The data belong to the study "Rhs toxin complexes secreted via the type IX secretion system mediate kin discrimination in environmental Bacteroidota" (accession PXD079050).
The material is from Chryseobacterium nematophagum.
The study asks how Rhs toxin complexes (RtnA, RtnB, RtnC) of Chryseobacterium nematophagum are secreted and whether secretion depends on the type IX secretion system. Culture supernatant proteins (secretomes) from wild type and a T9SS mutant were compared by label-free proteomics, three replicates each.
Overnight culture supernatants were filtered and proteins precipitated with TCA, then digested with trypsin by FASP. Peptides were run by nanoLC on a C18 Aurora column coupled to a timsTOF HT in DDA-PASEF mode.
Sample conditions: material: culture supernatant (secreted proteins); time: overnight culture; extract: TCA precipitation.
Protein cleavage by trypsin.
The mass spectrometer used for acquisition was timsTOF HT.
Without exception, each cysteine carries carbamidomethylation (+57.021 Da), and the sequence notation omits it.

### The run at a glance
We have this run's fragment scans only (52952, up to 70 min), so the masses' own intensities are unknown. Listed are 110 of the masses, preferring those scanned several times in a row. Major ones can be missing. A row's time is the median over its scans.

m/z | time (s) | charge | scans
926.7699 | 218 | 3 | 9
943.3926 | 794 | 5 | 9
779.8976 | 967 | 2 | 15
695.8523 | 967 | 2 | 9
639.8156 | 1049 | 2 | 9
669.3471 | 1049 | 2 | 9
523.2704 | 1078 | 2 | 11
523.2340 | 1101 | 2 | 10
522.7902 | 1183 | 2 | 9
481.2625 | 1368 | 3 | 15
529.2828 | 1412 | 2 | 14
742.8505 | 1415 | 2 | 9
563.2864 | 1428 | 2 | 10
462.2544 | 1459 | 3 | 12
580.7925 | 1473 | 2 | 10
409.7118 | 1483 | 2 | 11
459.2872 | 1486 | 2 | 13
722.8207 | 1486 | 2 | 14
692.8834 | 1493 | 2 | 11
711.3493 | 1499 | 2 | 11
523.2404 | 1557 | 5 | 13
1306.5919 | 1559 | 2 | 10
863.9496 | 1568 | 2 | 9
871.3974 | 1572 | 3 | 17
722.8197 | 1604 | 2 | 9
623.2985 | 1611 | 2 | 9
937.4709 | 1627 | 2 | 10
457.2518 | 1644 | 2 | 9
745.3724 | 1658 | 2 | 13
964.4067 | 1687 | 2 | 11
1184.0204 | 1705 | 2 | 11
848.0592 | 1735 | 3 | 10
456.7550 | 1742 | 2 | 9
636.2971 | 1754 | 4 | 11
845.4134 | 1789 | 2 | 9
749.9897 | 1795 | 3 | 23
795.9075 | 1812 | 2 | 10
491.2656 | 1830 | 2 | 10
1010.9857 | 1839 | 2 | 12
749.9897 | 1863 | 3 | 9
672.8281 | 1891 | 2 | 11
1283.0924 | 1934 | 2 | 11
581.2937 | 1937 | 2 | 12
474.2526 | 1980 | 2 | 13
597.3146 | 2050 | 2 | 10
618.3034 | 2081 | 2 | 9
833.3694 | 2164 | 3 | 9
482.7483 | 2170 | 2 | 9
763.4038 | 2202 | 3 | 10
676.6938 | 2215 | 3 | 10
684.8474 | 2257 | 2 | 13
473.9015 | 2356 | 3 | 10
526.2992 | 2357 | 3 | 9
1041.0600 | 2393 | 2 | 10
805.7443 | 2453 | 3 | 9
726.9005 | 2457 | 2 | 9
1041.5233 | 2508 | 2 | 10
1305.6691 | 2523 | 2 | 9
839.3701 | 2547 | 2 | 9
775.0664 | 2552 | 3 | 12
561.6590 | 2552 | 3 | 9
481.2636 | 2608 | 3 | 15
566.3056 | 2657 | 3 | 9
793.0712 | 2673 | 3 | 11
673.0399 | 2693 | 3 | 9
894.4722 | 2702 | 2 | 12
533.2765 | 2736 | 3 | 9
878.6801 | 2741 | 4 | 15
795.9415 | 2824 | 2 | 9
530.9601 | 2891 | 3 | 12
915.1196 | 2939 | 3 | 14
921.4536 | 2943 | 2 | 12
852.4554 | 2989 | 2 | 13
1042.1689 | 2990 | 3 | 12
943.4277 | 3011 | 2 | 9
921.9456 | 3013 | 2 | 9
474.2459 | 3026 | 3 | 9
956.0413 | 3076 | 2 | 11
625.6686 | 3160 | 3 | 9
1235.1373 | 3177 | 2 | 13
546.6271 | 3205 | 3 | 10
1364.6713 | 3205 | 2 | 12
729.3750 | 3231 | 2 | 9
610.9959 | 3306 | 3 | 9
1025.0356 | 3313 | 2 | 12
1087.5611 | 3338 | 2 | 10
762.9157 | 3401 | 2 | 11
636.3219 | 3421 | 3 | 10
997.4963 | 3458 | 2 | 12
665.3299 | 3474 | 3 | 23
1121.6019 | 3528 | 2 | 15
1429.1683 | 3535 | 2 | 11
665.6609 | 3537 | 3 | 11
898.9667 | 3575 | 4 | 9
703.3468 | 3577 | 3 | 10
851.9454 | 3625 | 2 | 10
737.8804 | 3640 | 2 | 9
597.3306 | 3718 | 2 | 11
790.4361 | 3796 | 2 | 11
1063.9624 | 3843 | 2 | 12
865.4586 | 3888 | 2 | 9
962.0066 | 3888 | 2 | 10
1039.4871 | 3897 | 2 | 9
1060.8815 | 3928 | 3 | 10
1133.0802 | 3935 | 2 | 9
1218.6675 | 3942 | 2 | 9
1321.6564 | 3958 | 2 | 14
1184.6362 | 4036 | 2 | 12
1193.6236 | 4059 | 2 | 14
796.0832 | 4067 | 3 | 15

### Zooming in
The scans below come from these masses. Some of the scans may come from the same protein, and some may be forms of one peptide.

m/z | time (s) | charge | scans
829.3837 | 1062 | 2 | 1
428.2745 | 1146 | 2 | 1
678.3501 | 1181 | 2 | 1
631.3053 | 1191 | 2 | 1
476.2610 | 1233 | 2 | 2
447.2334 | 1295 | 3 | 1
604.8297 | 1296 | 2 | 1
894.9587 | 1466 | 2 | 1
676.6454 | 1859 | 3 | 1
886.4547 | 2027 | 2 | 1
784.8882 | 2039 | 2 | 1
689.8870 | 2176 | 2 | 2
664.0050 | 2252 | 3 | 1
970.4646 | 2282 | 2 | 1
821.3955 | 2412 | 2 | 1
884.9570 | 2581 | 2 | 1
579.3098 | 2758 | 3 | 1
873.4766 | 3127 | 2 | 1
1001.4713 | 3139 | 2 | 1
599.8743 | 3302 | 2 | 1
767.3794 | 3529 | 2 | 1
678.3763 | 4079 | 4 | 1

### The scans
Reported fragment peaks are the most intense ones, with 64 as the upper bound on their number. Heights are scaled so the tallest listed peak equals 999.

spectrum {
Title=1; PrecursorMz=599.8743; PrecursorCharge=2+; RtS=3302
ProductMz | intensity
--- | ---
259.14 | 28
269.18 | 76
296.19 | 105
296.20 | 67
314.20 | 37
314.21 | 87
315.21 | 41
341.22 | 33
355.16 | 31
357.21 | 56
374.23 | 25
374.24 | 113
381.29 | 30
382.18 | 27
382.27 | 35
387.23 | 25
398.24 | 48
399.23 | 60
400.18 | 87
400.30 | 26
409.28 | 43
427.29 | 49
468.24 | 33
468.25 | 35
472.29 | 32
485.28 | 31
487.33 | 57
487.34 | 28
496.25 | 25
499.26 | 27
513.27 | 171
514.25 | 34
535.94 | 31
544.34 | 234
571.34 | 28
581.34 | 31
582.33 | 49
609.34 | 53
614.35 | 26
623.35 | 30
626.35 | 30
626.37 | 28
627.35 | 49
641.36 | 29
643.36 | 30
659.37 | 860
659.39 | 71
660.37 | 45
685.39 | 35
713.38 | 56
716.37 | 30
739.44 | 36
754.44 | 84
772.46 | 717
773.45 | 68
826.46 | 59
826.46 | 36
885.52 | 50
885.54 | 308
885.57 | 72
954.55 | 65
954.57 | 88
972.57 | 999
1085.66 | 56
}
Call: LLSLLDGLNIK (99%)
Ion assignments:
b3-H2O 296.20
b3 314.21
int(LNI) 341.22
y3-NH3 357.21
y3 374.24
int(DGLN) 400.18
b4-H2O 409.28
b4 427.29
y4 487.33
y5 544.34
y6-H2O 641.36
y6 659.37
y7-H2O 754.44
y7 772.46
y8 885.54
y9-H2O 954.55
y9 972.57
y10 1085.66

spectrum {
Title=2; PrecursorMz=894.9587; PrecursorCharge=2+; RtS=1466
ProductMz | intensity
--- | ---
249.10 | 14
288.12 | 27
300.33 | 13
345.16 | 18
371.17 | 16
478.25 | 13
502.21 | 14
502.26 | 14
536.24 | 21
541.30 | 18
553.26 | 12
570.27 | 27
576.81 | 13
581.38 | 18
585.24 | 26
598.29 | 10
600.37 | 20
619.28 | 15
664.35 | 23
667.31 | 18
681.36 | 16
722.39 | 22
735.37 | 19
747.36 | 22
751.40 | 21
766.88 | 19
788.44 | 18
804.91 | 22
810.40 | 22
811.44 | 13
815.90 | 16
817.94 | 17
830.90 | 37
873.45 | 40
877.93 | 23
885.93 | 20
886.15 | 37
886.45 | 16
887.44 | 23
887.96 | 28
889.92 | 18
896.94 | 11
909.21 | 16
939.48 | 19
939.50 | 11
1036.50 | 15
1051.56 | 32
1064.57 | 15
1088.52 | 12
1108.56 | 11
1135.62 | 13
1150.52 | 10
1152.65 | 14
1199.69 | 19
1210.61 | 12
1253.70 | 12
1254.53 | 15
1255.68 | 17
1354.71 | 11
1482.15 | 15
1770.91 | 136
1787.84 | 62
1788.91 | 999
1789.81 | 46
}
Call: EGTFTTTIKEKDYQK (90%)
Ion assignments:
b3 288.12
b5 536.24
y4 553.26
y9²⁺ 576.81
b6-H2O 619.28
y5 681.36
y12²⁺ 751.40
y6 810.40
prec-NH3²⁺ 886.45
y8 1051.56
b10 1108.56
y9-NH3 1135.62
y9 1152.65
y10 1253.70
y11 1354.71
prec 1788.91

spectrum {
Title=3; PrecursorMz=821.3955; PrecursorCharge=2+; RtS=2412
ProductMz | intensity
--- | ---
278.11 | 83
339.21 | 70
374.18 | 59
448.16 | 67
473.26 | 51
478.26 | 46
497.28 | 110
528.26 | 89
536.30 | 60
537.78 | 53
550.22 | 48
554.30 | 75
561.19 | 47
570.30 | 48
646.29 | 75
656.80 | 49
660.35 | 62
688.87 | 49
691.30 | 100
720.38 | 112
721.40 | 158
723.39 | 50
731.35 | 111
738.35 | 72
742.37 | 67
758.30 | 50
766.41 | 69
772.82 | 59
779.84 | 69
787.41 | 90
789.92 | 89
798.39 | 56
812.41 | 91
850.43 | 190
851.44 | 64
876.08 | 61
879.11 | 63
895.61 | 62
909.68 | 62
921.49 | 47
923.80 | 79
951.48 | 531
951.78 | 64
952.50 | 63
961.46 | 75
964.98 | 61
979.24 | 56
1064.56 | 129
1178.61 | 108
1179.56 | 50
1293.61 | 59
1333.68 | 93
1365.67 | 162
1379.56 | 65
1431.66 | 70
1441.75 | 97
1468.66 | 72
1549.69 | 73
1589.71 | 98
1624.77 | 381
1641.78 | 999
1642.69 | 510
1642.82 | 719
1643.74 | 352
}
Call: YNADNITEGQELFK (99%)
Ion assignments:
b2 278.11
y4 536.30
b5-NH3 561.19
b6 691.30
y6 721.40
y13-NH3²⁺ 731.35
y7 850.43
y8 951.48
y9 1064.56
y10 1178.61
y11 1293.61
prec 1641.78

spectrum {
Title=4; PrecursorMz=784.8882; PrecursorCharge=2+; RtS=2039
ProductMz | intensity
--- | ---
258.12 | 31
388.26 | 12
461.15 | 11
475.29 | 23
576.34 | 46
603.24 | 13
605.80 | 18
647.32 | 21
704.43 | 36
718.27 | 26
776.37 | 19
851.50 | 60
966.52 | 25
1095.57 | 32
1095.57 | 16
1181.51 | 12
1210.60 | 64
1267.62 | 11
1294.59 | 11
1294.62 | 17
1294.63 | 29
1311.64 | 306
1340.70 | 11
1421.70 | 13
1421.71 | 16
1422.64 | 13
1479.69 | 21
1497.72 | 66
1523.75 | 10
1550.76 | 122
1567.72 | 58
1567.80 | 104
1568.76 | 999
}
Call: AWTDEDFKTSLQK (99%)
Ion assignments:
b2 258.12
y3 388.26
int(TDED) 461.15
y4 475.29
y5 576.34
b5 603.24
y10²⁺ 605.80
y11-H2O²⁺ 647.32
y6 704.43
b6 718.27
prec-NH3²⁺ 776.37
y7 851.50
y8 966.52
y9 1095.57
b10 1181.51
y10 1210.60
b11 1294.59
y11-NH3 1294.62
y11 1311.64
b12 1422.64
y12-H2O 1479.69
y12 1497.72
prec 1568.76

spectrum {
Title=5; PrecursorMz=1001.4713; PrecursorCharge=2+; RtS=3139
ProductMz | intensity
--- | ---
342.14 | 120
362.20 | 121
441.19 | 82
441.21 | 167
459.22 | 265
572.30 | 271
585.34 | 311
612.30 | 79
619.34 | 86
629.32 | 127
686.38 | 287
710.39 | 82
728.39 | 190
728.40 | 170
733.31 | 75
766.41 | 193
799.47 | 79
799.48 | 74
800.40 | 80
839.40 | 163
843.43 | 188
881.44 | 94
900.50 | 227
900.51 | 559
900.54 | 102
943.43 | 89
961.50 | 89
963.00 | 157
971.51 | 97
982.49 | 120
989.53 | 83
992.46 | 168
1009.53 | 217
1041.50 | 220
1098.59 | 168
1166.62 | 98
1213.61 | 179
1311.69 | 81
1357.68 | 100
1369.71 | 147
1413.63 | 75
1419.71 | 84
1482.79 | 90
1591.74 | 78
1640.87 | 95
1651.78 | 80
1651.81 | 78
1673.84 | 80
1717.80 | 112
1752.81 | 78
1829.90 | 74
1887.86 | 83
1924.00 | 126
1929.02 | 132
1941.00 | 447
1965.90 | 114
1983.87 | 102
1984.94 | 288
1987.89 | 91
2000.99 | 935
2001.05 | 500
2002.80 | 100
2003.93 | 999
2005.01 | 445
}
Call: NPFTGTDTWTDFSGIASGK (90%)
Ion assignments:
y4 362.20
y7 619.34
b7 733.31
y8 766.41
y9 881.44
y10 982.49
prec-H2O²⁺ 992.46

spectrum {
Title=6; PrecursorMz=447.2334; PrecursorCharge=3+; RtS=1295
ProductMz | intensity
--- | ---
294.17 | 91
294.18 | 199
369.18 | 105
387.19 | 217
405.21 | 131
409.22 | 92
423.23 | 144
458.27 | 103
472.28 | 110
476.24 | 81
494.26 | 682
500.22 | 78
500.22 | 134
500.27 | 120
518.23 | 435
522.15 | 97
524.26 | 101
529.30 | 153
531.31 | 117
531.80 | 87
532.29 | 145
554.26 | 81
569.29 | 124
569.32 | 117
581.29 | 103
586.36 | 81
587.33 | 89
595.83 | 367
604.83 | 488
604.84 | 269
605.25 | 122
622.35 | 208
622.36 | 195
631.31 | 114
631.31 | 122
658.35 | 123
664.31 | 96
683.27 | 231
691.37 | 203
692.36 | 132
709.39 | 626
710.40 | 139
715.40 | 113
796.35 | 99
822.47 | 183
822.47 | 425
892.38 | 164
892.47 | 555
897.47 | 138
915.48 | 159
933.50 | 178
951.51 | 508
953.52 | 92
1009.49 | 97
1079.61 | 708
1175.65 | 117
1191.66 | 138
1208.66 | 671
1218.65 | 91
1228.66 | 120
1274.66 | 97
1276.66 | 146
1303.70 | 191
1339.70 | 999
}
Call: MEKEISKAEFK (90%)
Ion assignments:
y2 294.18
int(EKE-H2O) 369.18
int(EKE) 387.19
y3-H2O 405.21
y3 423.23
y4-H2O 476.24
y4 494.26
b4-H2O 500.22
b4 518.23
y9-H2O²⁺ 531.31
y9-NH3²⁺ 531.80
y10-H2O²⁺ 595.83
y10²⁺ 604.83
y5 622.36
b5 631.31
y6-H2O 691.37
y6-NH3 692.36
y6 709.39
y7 822.47
y8-H2O 933.50
y8 951.51
y9 1079.61
y10 1208.66
prec 1339.70

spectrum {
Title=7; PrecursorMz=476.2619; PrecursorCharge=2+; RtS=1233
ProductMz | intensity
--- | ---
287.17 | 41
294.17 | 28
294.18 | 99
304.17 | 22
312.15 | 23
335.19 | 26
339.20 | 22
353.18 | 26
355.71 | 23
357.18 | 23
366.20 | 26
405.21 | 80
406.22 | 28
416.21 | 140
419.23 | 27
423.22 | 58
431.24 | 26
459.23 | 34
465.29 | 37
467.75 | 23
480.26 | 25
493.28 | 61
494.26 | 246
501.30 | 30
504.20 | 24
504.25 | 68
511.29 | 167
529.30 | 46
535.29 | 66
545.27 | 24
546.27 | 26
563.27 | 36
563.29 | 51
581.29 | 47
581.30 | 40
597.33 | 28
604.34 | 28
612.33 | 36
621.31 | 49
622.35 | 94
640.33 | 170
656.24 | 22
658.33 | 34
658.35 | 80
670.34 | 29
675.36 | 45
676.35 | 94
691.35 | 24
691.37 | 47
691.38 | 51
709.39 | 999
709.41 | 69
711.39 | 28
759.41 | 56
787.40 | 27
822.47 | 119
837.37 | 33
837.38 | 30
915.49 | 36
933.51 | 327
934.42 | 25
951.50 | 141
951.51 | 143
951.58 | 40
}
Against scan 6, the neutral mass is about 388.17 Da lighter. Shared peaks include scan 6's y2, y3, y4, y5, y6 and y7.
Call: EISKAEFK (99%)
Ion assignments:
int(SKA) 287.17
y2 294.18
b3-H2O 312.15
y3-H2O 405.21
int(SKAE) 416.21
y3 423.22
prec-NH3²⁺ 467.75
y4 494.26
b5-H2O 511.29
b5 529.30
y5-H2O 604.34
y5 622.35
b6-H2O 640.33
b6 658.35
y6-H2O 691.38
y6 709.39
b7-H2O 787.40
y7 822.47
prec 951.51

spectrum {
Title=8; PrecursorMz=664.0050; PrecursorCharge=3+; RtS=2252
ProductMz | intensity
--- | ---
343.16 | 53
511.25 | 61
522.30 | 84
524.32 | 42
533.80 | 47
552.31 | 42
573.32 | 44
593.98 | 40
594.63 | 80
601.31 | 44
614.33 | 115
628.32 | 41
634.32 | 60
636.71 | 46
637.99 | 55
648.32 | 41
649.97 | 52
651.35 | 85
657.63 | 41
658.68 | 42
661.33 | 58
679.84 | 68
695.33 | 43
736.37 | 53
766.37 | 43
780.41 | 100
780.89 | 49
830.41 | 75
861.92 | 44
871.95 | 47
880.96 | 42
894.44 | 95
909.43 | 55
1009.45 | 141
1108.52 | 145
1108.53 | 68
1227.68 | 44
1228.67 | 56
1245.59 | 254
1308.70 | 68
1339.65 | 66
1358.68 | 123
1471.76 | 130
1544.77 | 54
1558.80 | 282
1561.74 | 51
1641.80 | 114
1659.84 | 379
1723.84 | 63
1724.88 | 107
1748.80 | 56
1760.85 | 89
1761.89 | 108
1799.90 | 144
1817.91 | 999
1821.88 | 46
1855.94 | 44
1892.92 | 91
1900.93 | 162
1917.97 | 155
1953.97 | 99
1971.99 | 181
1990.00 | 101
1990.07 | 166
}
Call: ATGTTSILHVDQDEYIAR (99%)
Ion assignments:
y4 522.30
y5-NH3 634.32
y5 651.35
b13-H2O²⁺ 661.33
y11²⁺ 679.84
y12²⁺ 736.37
y6 766.37
y14²⁺ 830.41
y15-H2O²⁺ 871.95
y15²⁺ 880.96
y7 894.44
y8 1009.45
y9 1108.52
y10 1245.59
b13 1339.65
y11 1358.68
y12 1471.76
y13 1558.80
y14-H2O 1641.80
y14 1659.84
y15 1760.85
y16-H2O 1799.90
y16 1817.91
y17-H2O 1900.93
prec 1990.00

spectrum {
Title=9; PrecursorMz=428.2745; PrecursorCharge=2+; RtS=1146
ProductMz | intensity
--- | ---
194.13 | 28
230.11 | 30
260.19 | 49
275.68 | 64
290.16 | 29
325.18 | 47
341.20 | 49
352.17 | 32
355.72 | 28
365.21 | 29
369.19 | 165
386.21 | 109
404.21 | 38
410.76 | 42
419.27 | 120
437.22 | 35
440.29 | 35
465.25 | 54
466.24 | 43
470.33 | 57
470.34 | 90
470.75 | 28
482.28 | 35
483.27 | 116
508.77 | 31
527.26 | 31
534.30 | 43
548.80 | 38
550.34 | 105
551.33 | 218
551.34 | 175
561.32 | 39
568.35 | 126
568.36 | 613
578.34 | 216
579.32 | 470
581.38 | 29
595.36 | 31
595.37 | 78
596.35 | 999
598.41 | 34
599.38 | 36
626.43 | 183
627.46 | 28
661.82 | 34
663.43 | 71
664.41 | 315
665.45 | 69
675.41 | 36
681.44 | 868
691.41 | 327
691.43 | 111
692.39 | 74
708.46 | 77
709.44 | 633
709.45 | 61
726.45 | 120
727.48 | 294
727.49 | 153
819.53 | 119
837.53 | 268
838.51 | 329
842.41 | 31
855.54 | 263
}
Call: QTRPILK (95%)
Ion assignments:
b2 230.11
y2 260.19
b5-NH3²⁺ 290.16
b3-NH3 369.19
b3 386.21
prec-H2O²⁺ 419.27
b4-H2O 465.25
b4-NH3 466.24
y4 470.33
b4 483.27
a5 568.36
b5-H2O 578.34
b5-NH3 579.32
b5 596.35
y5 626.43
a6 681.44
b6-H2O 691.43
b6 709.44
y6 727.48
prec 855.54

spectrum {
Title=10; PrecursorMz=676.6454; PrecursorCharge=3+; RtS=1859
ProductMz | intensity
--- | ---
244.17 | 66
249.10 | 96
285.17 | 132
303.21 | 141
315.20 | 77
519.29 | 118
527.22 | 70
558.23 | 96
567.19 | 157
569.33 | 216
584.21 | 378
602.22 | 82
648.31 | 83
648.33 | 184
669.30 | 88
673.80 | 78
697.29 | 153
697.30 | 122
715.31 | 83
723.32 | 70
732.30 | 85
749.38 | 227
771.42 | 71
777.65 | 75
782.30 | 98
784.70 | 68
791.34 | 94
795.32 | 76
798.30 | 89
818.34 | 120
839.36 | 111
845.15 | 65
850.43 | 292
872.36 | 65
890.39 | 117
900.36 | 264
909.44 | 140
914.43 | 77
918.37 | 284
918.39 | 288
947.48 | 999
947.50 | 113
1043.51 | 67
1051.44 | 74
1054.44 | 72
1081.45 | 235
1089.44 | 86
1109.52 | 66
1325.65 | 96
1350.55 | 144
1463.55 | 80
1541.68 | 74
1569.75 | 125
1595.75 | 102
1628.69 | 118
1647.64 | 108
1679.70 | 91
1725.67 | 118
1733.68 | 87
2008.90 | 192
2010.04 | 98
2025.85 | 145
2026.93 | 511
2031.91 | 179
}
Call: DFTGHSSWYPTTETDKR (99%)
Ion assignments:
y2 303.21
y4 519.29
b5 558.23
y5 648.33
b7 732.30
y6 749.38
y7 850.43
b8-H2O 900.36
b8 918.37
b16-H2O²⁺ 918.39
y8 947.48
b9 1081.45
b15 1725.67

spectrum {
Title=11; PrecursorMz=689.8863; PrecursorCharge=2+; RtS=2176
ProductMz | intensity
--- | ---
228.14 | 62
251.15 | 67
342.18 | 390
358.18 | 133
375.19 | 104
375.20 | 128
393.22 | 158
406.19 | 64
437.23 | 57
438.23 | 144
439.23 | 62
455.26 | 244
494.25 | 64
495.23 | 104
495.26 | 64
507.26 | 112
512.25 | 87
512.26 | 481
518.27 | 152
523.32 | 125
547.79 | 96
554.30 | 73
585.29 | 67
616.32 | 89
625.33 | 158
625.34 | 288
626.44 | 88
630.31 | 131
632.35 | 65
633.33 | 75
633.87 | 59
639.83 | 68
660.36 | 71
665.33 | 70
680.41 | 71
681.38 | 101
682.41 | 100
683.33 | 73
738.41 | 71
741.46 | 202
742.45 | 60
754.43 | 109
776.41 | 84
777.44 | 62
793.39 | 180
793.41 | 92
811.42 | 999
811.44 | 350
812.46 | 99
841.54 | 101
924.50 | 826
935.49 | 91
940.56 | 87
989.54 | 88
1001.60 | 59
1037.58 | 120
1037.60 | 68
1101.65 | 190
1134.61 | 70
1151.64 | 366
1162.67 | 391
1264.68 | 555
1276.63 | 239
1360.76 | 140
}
Call: LNNLIWIHNNK (99%)
Ion assignments:
b2 228.14
int(IH) 251.15
b3 342.18
y3-NH3 358.18
y3 375.20
int(WIH) 437.23
b4-NH3 438.23
b4 455.26
y4-H2O 494.25
y4-NH3 495.23
y4 512.26
y5 625.34
y10²⁺ 633.33
prec-NH3²⁺ 681.38
b6 754.43
y6 811.42
y7 924.50
y8 1037.58
y9-NH3 1134.61
y9 1151.64

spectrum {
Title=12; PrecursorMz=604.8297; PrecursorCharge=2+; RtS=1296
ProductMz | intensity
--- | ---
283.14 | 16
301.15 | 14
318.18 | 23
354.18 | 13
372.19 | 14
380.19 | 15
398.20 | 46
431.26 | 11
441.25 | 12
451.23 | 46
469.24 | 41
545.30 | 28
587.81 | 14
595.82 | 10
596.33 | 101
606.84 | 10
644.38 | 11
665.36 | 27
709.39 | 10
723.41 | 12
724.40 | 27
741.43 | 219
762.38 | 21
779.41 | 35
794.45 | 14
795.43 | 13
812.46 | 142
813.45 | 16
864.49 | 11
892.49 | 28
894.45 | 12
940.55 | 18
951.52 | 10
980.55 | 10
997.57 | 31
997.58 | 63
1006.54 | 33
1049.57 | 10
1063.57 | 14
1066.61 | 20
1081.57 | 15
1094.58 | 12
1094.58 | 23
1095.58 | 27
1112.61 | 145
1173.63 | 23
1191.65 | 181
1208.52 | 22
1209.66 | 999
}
Call: EKEISKAEFK (40%); or anything else (60%)
Ion assignments:
prec-H2O²⁺ 595.82
prec-NH3²⁺ 596.33
y6 709.39
y8 951.52

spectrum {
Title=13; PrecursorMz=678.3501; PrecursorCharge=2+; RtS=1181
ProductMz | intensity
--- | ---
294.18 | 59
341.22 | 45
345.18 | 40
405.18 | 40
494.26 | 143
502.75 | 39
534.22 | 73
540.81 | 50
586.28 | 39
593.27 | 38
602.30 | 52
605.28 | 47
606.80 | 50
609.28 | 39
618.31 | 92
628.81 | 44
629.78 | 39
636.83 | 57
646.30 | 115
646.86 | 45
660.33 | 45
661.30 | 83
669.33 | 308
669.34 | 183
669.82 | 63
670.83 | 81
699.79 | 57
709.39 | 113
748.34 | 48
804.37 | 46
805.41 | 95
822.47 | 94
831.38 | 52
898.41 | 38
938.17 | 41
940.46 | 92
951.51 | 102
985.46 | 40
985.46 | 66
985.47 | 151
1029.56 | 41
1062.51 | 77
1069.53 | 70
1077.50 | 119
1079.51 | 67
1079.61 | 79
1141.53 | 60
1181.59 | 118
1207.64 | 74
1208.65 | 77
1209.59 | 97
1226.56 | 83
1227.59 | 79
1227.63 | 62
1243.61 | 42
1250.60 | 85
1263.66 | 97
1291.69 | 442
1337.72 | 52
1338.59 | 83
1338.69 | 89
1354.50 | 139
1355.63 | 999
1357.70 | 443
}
Relative to scan 6, this peptide measures about 16.01 Da heavier. Recurring here: scan 6's y2, y4, y6, y7, y8, y9 and y10.
Call: M[+15.9949]EKEISKAEFK (99%)
Ion assignments:
y2 294.18
b3 405.18
y4 494.26
b4 534.22
prec-H2O²⁺ 669.34
y6 709.39
y7 822.47
y8 951.51
b9 1062.51
y9 1079.61
a10 1181.59
y10 1208.65
b10 1209.59

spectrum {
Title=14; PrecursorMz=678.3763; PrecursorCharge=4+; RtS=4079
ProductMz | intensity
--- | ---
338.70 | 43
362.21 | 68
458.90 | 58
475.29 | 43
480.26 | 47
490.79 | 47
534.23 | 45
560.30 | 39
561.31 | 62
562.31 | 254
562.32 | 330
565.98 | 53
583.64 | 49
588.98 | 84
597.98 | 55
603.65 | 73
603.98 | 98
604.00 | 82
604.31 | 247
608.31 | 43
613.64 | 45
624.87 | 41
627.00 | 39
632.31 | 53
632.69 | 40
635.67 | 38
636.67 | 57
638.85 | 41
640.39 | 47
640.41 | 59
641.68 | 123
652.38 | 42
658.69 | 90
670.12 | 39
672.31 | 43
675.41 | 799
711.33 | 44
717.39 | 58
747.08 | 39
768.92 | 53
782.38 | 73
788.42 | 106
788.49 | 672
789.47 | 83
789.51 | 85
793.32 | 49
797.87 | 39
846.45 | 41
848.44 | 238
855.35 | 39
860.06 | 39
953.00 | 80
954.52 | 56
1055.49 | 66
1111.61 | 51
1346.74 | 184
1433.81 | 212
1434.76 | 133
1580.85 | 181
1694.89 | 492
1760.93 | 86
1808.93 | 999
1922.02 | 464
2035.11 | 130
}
Call: none found
Some peaks fit a peptide that may have been co-isolated: VKVEAIGEAHIQASFNNIIISLTNK/4 at m/z 678.12, with y3 362.21, y4 475.29, y5 562.32, y6 675.41, y7 788.49, b13 1346.74, b15 1580.85, b16 1694.89, b17 1808.93, b18 1922.02, b19 2035.11

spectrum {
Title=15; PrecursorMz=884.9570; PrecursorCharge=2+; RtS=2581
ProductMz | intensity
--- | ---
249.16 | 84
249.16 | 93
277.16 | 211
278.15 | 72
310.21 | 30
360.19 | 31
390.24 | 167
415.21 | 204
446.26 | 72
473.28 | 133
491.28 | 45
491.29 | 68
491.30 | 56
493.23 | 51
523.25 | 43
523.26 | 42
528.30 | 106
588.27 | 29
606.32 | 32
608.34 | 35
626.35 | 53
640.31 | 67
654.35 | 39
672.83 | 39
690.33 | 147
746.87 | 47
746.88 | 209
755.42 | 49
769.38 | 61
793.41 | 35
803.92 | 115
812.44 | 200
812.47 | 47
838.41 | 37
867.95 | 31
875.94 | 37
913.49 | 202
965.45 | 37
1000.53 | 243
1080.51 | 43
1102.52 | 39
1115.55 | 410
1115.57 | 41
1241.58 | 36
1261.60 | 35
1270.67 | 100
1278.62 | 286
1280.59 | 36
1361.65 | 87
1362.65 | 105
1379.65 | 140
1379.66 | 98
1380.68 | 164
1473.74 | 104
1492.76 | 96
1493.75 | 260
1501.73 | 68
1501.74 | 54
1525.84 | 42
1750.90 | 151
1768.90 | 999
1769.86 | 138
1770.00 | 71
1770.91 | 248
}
Call: YLLTYDSTGNIIHMK (99%)
Ion assignments:
a2 249.16
b2 277.16
y2 278.15
b3 390.24
y3 415.21
b4-H2O 473.28
b4 491.29
int(LTYD) 493.23
y4 528.30
a5 626.35
b5 654.35
y12²⁺ 690.33
y13²⁺ 746.88
y6 755.42
b6 769.38
y7 812.44
b7-H2O 838.41
prec-H2O²⁺ 875.94
y8 913.49
y9 1000.53
y10 1115.55
y11-NH3 1261.60
y11 1278.62
y12-H2O 1361.65
y12-NH3 1362.65
y12 1379.66
b13-H2O 1473.74
y13 1492.76
prec 1768.90

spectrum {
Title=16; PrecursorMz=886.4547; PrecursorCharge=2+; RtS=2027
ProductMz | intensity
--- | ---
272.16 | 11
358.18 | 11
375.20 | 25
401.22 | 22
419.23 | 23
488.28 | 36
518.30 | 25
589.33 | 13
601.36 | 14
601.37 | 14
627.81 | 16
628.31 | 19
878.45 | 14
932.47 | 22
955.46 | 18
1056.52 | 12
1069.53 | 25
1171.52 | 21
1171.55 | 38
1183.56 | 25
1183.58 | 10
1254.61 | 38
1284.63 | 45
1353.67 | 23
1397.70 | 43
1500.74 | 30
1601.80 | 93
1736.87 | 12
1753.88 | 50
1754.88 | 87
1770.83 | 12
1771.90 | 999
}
Call: AVTFVANHDTDIINNK (99%)
Ion assignments:
b3 272.16
y3-NH3 358.18
y3 375.20
b4-H2O 401.22
b4 419.23
y4 488.28
b5 518.30
b6 589.33
y5 601.36
y11²⁺ 627.81
y11²⁺ isotope 628.31
y8 932.47
b9 955.46
b10 1056.52
y9 1069.53
b11 1171.55
y10 1183.58
y11 1254.61
b12 1284.63
y12 1353.67
b13 1397.70
y13 1500.74
y14 1601.80
prec 1771.90

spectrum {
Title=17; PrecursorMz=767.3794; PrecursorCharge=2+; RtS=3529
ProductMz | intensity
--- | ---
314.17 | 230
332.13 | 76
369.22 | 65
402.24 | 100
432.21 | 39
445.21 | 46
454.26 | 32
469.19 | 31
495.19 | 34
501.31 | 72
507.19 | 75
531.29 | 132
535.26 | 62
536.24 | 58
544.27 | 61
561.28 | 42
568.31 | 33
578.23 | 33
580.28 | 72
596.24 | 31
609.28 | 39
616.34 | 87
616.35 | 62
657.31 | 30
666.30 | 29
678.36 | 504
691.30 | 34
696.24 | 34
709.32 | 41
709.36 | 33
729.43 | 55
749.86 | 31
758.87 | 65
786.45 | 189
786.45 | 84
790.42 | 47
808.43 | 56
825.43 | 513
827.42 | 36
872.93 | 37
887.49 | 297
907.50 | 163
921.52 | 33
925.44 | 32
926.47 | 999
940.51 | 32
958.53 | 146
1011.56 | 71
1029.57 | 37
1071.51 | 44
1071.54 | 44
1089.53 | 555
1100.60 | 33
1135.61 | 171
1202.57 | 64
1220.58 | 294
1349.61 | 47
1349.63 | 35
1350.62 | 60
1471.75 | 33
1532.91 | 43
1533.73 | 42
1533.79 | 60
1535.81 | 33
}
Call: LAEMYTFFENLR (99%)
Ion assignments:
b3 314.17
int(AEM) 332.13
y3 402.24
b4 445.21
int(AEMY) 495.19
y4 531.29
y10-H2O²⁺ 666.30
y5 678.36
b6-H2O 691.30
b6 709.32
prec-NH3²⁺ 758.87
y6 825.43
y7 926.47
y8-H2O 1071.54
y8 1089.53
y9-H2O 1202.57
y9 1220.58
y10 1349.63

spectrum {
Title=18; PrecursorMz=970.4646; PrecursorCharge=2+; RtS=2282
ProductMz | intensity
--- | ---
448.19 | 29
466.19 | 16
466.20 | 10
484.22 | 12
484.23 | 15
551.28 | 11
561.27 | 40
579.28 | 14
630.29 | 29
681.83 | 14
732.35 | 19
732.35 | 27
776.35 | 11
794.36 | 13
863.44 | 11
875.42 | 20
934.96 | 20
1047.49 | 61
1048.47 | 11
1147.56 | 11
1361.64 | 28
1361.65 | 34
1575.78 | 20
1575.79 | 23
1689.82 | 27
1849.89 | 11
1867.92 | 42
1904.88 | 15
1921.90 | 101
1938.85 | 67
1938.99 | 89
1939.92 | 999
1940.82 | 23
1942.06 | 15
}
Call: SYNTINTVTDVTFHDGR (99%)
Ion assignments:
b4-H2O 448.19
b4 466.20
y4 484.23
a5 551.28
b5-H2O 561.27
b5 579.28
y6 732.35
b7-H2O 776.35
b7 794.36
b8-H2O 875.42
y9 1047.49
y12 1361.64
y14 1575.78
y15 1689.82
prec 1939.92

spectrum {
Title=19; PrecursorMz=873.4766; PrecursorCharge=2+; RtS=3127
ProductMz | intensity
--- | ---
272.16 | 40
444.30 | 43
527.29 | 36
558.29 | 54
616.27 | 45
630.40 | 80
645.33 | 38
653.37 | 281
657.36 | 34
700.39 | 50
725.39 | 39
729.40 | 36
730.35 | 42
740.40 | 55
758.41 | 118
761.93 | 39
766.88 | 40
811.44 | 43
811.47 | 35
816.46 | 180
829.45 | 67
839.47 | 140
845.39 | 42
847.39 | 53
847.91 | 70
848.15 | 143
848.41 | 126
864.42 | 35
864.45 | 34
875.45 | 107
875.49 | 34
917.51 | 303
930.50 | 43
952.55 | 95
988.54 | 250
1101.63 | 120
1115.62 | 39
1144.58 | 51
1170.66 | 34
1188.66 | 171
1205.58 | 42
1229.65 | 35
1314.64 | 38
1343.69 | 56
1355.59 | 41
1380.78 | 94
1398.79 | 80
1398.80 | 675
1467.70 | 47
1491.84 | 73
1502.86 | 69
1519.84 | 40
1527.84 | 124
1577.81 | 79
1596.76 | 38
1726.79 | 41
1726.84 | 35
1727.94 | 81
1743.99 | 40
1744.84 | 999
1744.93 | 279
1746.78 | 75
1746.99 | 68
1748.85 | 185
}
Call: AFEPISLATGESVGIVR (99%)
Ion assignments:
int(SLA) 272.16
y4 444.30
b5 558.29
y6 630.40
b6 645.33
b7-H2O 740.40
b7 758.41
b8-H2O 811.44
y8 816.46
b8 829.45
y9 917.51
b9 930.50
y10 988.54
y11 1101.63
y12-H2O 1170.66
y12 1188.66
y14-H2O 1380.78
y14 1398.80
y15 1527.84

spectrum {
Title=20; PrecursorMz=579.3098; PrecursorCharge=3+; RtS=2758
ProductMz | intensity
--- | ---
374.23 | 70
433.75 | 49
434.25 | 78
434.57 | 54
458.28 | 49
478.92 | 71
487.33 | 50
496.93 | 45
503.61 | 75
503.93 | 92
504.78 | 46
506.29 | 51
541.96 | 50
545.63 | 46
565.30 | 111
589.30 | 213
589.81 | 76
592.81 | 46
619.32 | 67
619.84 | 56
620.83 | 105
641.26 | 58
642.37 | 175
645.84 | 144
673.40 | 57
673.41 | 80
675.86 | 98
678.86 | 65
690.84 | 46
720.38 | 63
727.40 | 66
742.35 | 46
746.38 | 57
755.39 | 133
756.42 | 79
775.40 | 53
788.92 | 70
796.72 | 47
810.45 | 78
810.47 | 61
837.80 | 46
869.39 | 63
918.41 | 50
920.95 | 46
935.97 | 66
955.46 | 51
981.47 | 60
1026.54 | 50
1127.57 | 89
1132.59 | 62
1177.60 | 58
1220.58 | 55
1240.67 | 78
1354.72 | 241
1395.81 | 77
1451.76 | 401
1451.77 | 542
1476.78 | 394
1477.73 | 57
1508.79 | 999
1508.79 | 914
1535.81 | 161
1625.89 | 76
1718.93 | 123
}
Call: GGIGPNLTDTHWINIK (99%)
Ion assignments:
y3 374.23
y4 487.33
y10²⁺ 620.83
y5 673.40
y13-NH3²⁺ 746.38
y6 810.47
y8 1026.54
y9 1127.57
y10 1240.67
y11 1354.72
y12 1451.77
y13 1508.79

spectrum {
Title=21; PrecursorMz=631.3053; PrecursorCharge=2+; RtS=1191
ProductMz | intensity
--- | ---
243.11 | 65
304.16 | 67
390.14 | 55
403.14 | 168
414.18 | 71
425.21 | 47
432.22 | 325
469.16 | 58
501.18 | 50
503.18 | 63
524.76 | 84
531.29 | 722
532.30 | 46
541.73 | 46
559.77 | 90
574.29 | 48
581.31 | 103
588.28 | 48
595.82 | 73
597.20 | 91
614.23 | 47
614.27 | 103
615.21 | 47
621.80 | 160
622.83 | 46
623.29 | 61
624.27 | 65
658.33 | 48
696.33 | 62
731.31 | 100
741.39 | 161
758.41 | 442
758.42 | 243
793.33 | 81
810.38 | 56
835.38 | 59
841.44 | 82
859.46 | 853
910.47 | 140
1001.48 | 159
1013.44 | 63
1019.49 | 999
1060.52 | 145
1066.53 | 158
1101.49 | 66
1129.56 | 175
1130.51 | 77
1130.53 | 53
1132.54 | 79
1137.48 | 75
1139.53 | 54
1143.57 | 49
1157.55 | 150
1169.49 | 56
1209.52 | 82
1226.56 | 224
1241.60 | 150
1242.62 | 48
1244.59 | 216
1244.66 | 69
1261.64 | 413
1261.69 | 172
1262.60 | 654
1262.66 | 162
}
Call: unidentified

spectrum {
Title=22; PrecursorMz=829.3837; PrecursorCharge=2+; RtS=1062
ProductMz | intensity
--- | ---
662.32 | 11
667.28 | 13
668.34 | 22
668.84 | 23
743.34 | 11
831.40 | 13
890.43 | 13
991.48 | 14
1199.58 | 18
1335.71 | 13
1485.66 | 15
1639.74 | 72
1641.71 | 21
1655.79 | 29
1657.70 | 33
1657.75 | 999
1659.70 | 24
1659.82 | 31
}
Call: ATGNDHATIDNNATSR (90%)
Ion assignments:
y6 662.32
b7 667.28
y14²⁺ 743.34
y8 890.43
y9 991.48
y11 1199.58
y14 1485.66
prec 1657.75

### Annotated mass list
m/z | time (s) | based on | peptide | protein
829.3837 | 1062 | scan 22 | ATGNDHATIDNNATSR | pelA
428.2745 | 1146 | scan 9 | QTRPILK | KRT16 of Homo sapiens (or a close relative), a contaminant
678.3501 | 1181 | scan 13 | M[+15.9949]EKEISKAEFK | NHLP leader peptide family natural product (A0A3M7L8S7)
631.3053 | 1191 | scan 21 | no label | -
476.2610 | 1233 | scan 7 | EISKAEFK | NHLP leader peptide family natural product (A0A3M7L8S7)
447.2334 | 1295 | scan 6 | MEKEISKAEFK | NHLP leader peptide family natural product (A0A3M7L8S7)
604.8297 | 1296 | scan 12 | EKEISKAEFK (only a guess) | NHLP leader peptide family natural product (A0A3M7L8S7), if the peptide is right
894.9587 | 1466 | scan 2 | EGTFTTTIKEKDYQK | DUF6438 domain-containing protein (A0A3M7THV2)
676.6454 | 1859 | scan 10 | DFTGHSSWYPTTETDKR | Alpha-amylase (A0A3M7LA46)
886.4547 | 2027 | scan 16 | AVTFVANHDTDIINNK | Alpha-amylase (A0A3M7LA46)
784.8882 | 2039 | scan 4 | AWTDEDFKTSLQK | NHLP leader peptide family natural product (A0A3M7L8S7)
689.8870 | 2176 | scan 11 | LNNLIWIHNNK | Alpha-amylase (A0A3M7LA46)
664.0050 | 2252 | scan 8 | ATGTTSILHVDQDEYIAR | Alpha-amylase (A0A3M7LA46)
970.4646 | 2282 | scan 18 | SYNTINTVTDVTFHDGR | Alpha-amylase (A0A3M7LA46)
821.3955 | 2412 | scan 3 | YNADNITEGQELFK | Cytochrome C (A0A3M7L5I2)
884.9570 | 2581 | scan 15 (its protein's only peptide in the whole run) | YLLTYDSTGNIIHMK | mannose-1-phosphate guanylyltransferase (A0A3M7TJI2) (rests on one peptide)
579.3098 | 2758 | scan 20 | GGIGPNLTDTHWINIK | Cytochrome C (A0A3M7L5I2)
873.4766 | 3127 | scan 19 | AFEPISLATGESVGIVR | pelA
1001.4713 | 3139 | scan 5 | NPFTGTDTWTDFSGIASGK | Alpha-amylase (A0A3M7LA46)
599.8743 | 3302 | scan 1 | LLSLLDGLNIK | DUF6438 domain-containing protein (A0A3M7THV2)
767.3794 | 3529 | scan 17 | LAEMYTFFENLR | DUF6438 domain-containing protein (A0A3M7THV2)
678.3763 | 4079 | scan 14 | no label | -

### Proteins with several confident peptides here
- Scans 1, 2 and 17: 3 peptides of DUF6438 domain-containing protein (D1631_14720, A0A3M7THV2). These scans cover residues 77-102 and 144-155 of its 164 residues.
- Scans 3 and 20: 2 peptides of Cytochrome C (D1632_16880, A0A3M7L5I2). These scans cover residues 180-193 and 206-221 of its 295 residues.
- Scans 4, 6, 7 and 13: 3 peptides of NHLP leader peptide family natural product (D1632_12440, A0A3M7L8S7). These scans cover residues 1-11 and 21-33 of its 102 residues. Scan 12 may belong here too.
- Scans 5, 8, 10, 11, 16 and 18: 6 peptides of Alpha-amylase (D1632_16095, A0A3M7LA46). These scans cover residues 35-51, 181-199, 338-353, 383-411 and 447-463 of its 480 residues.
- Scans 19 and 22: 2 peptides of Pectate lyase (pelA, A0A3M7L8R8). These scans cover residues 65-80 and 208-224 of its 339 residues.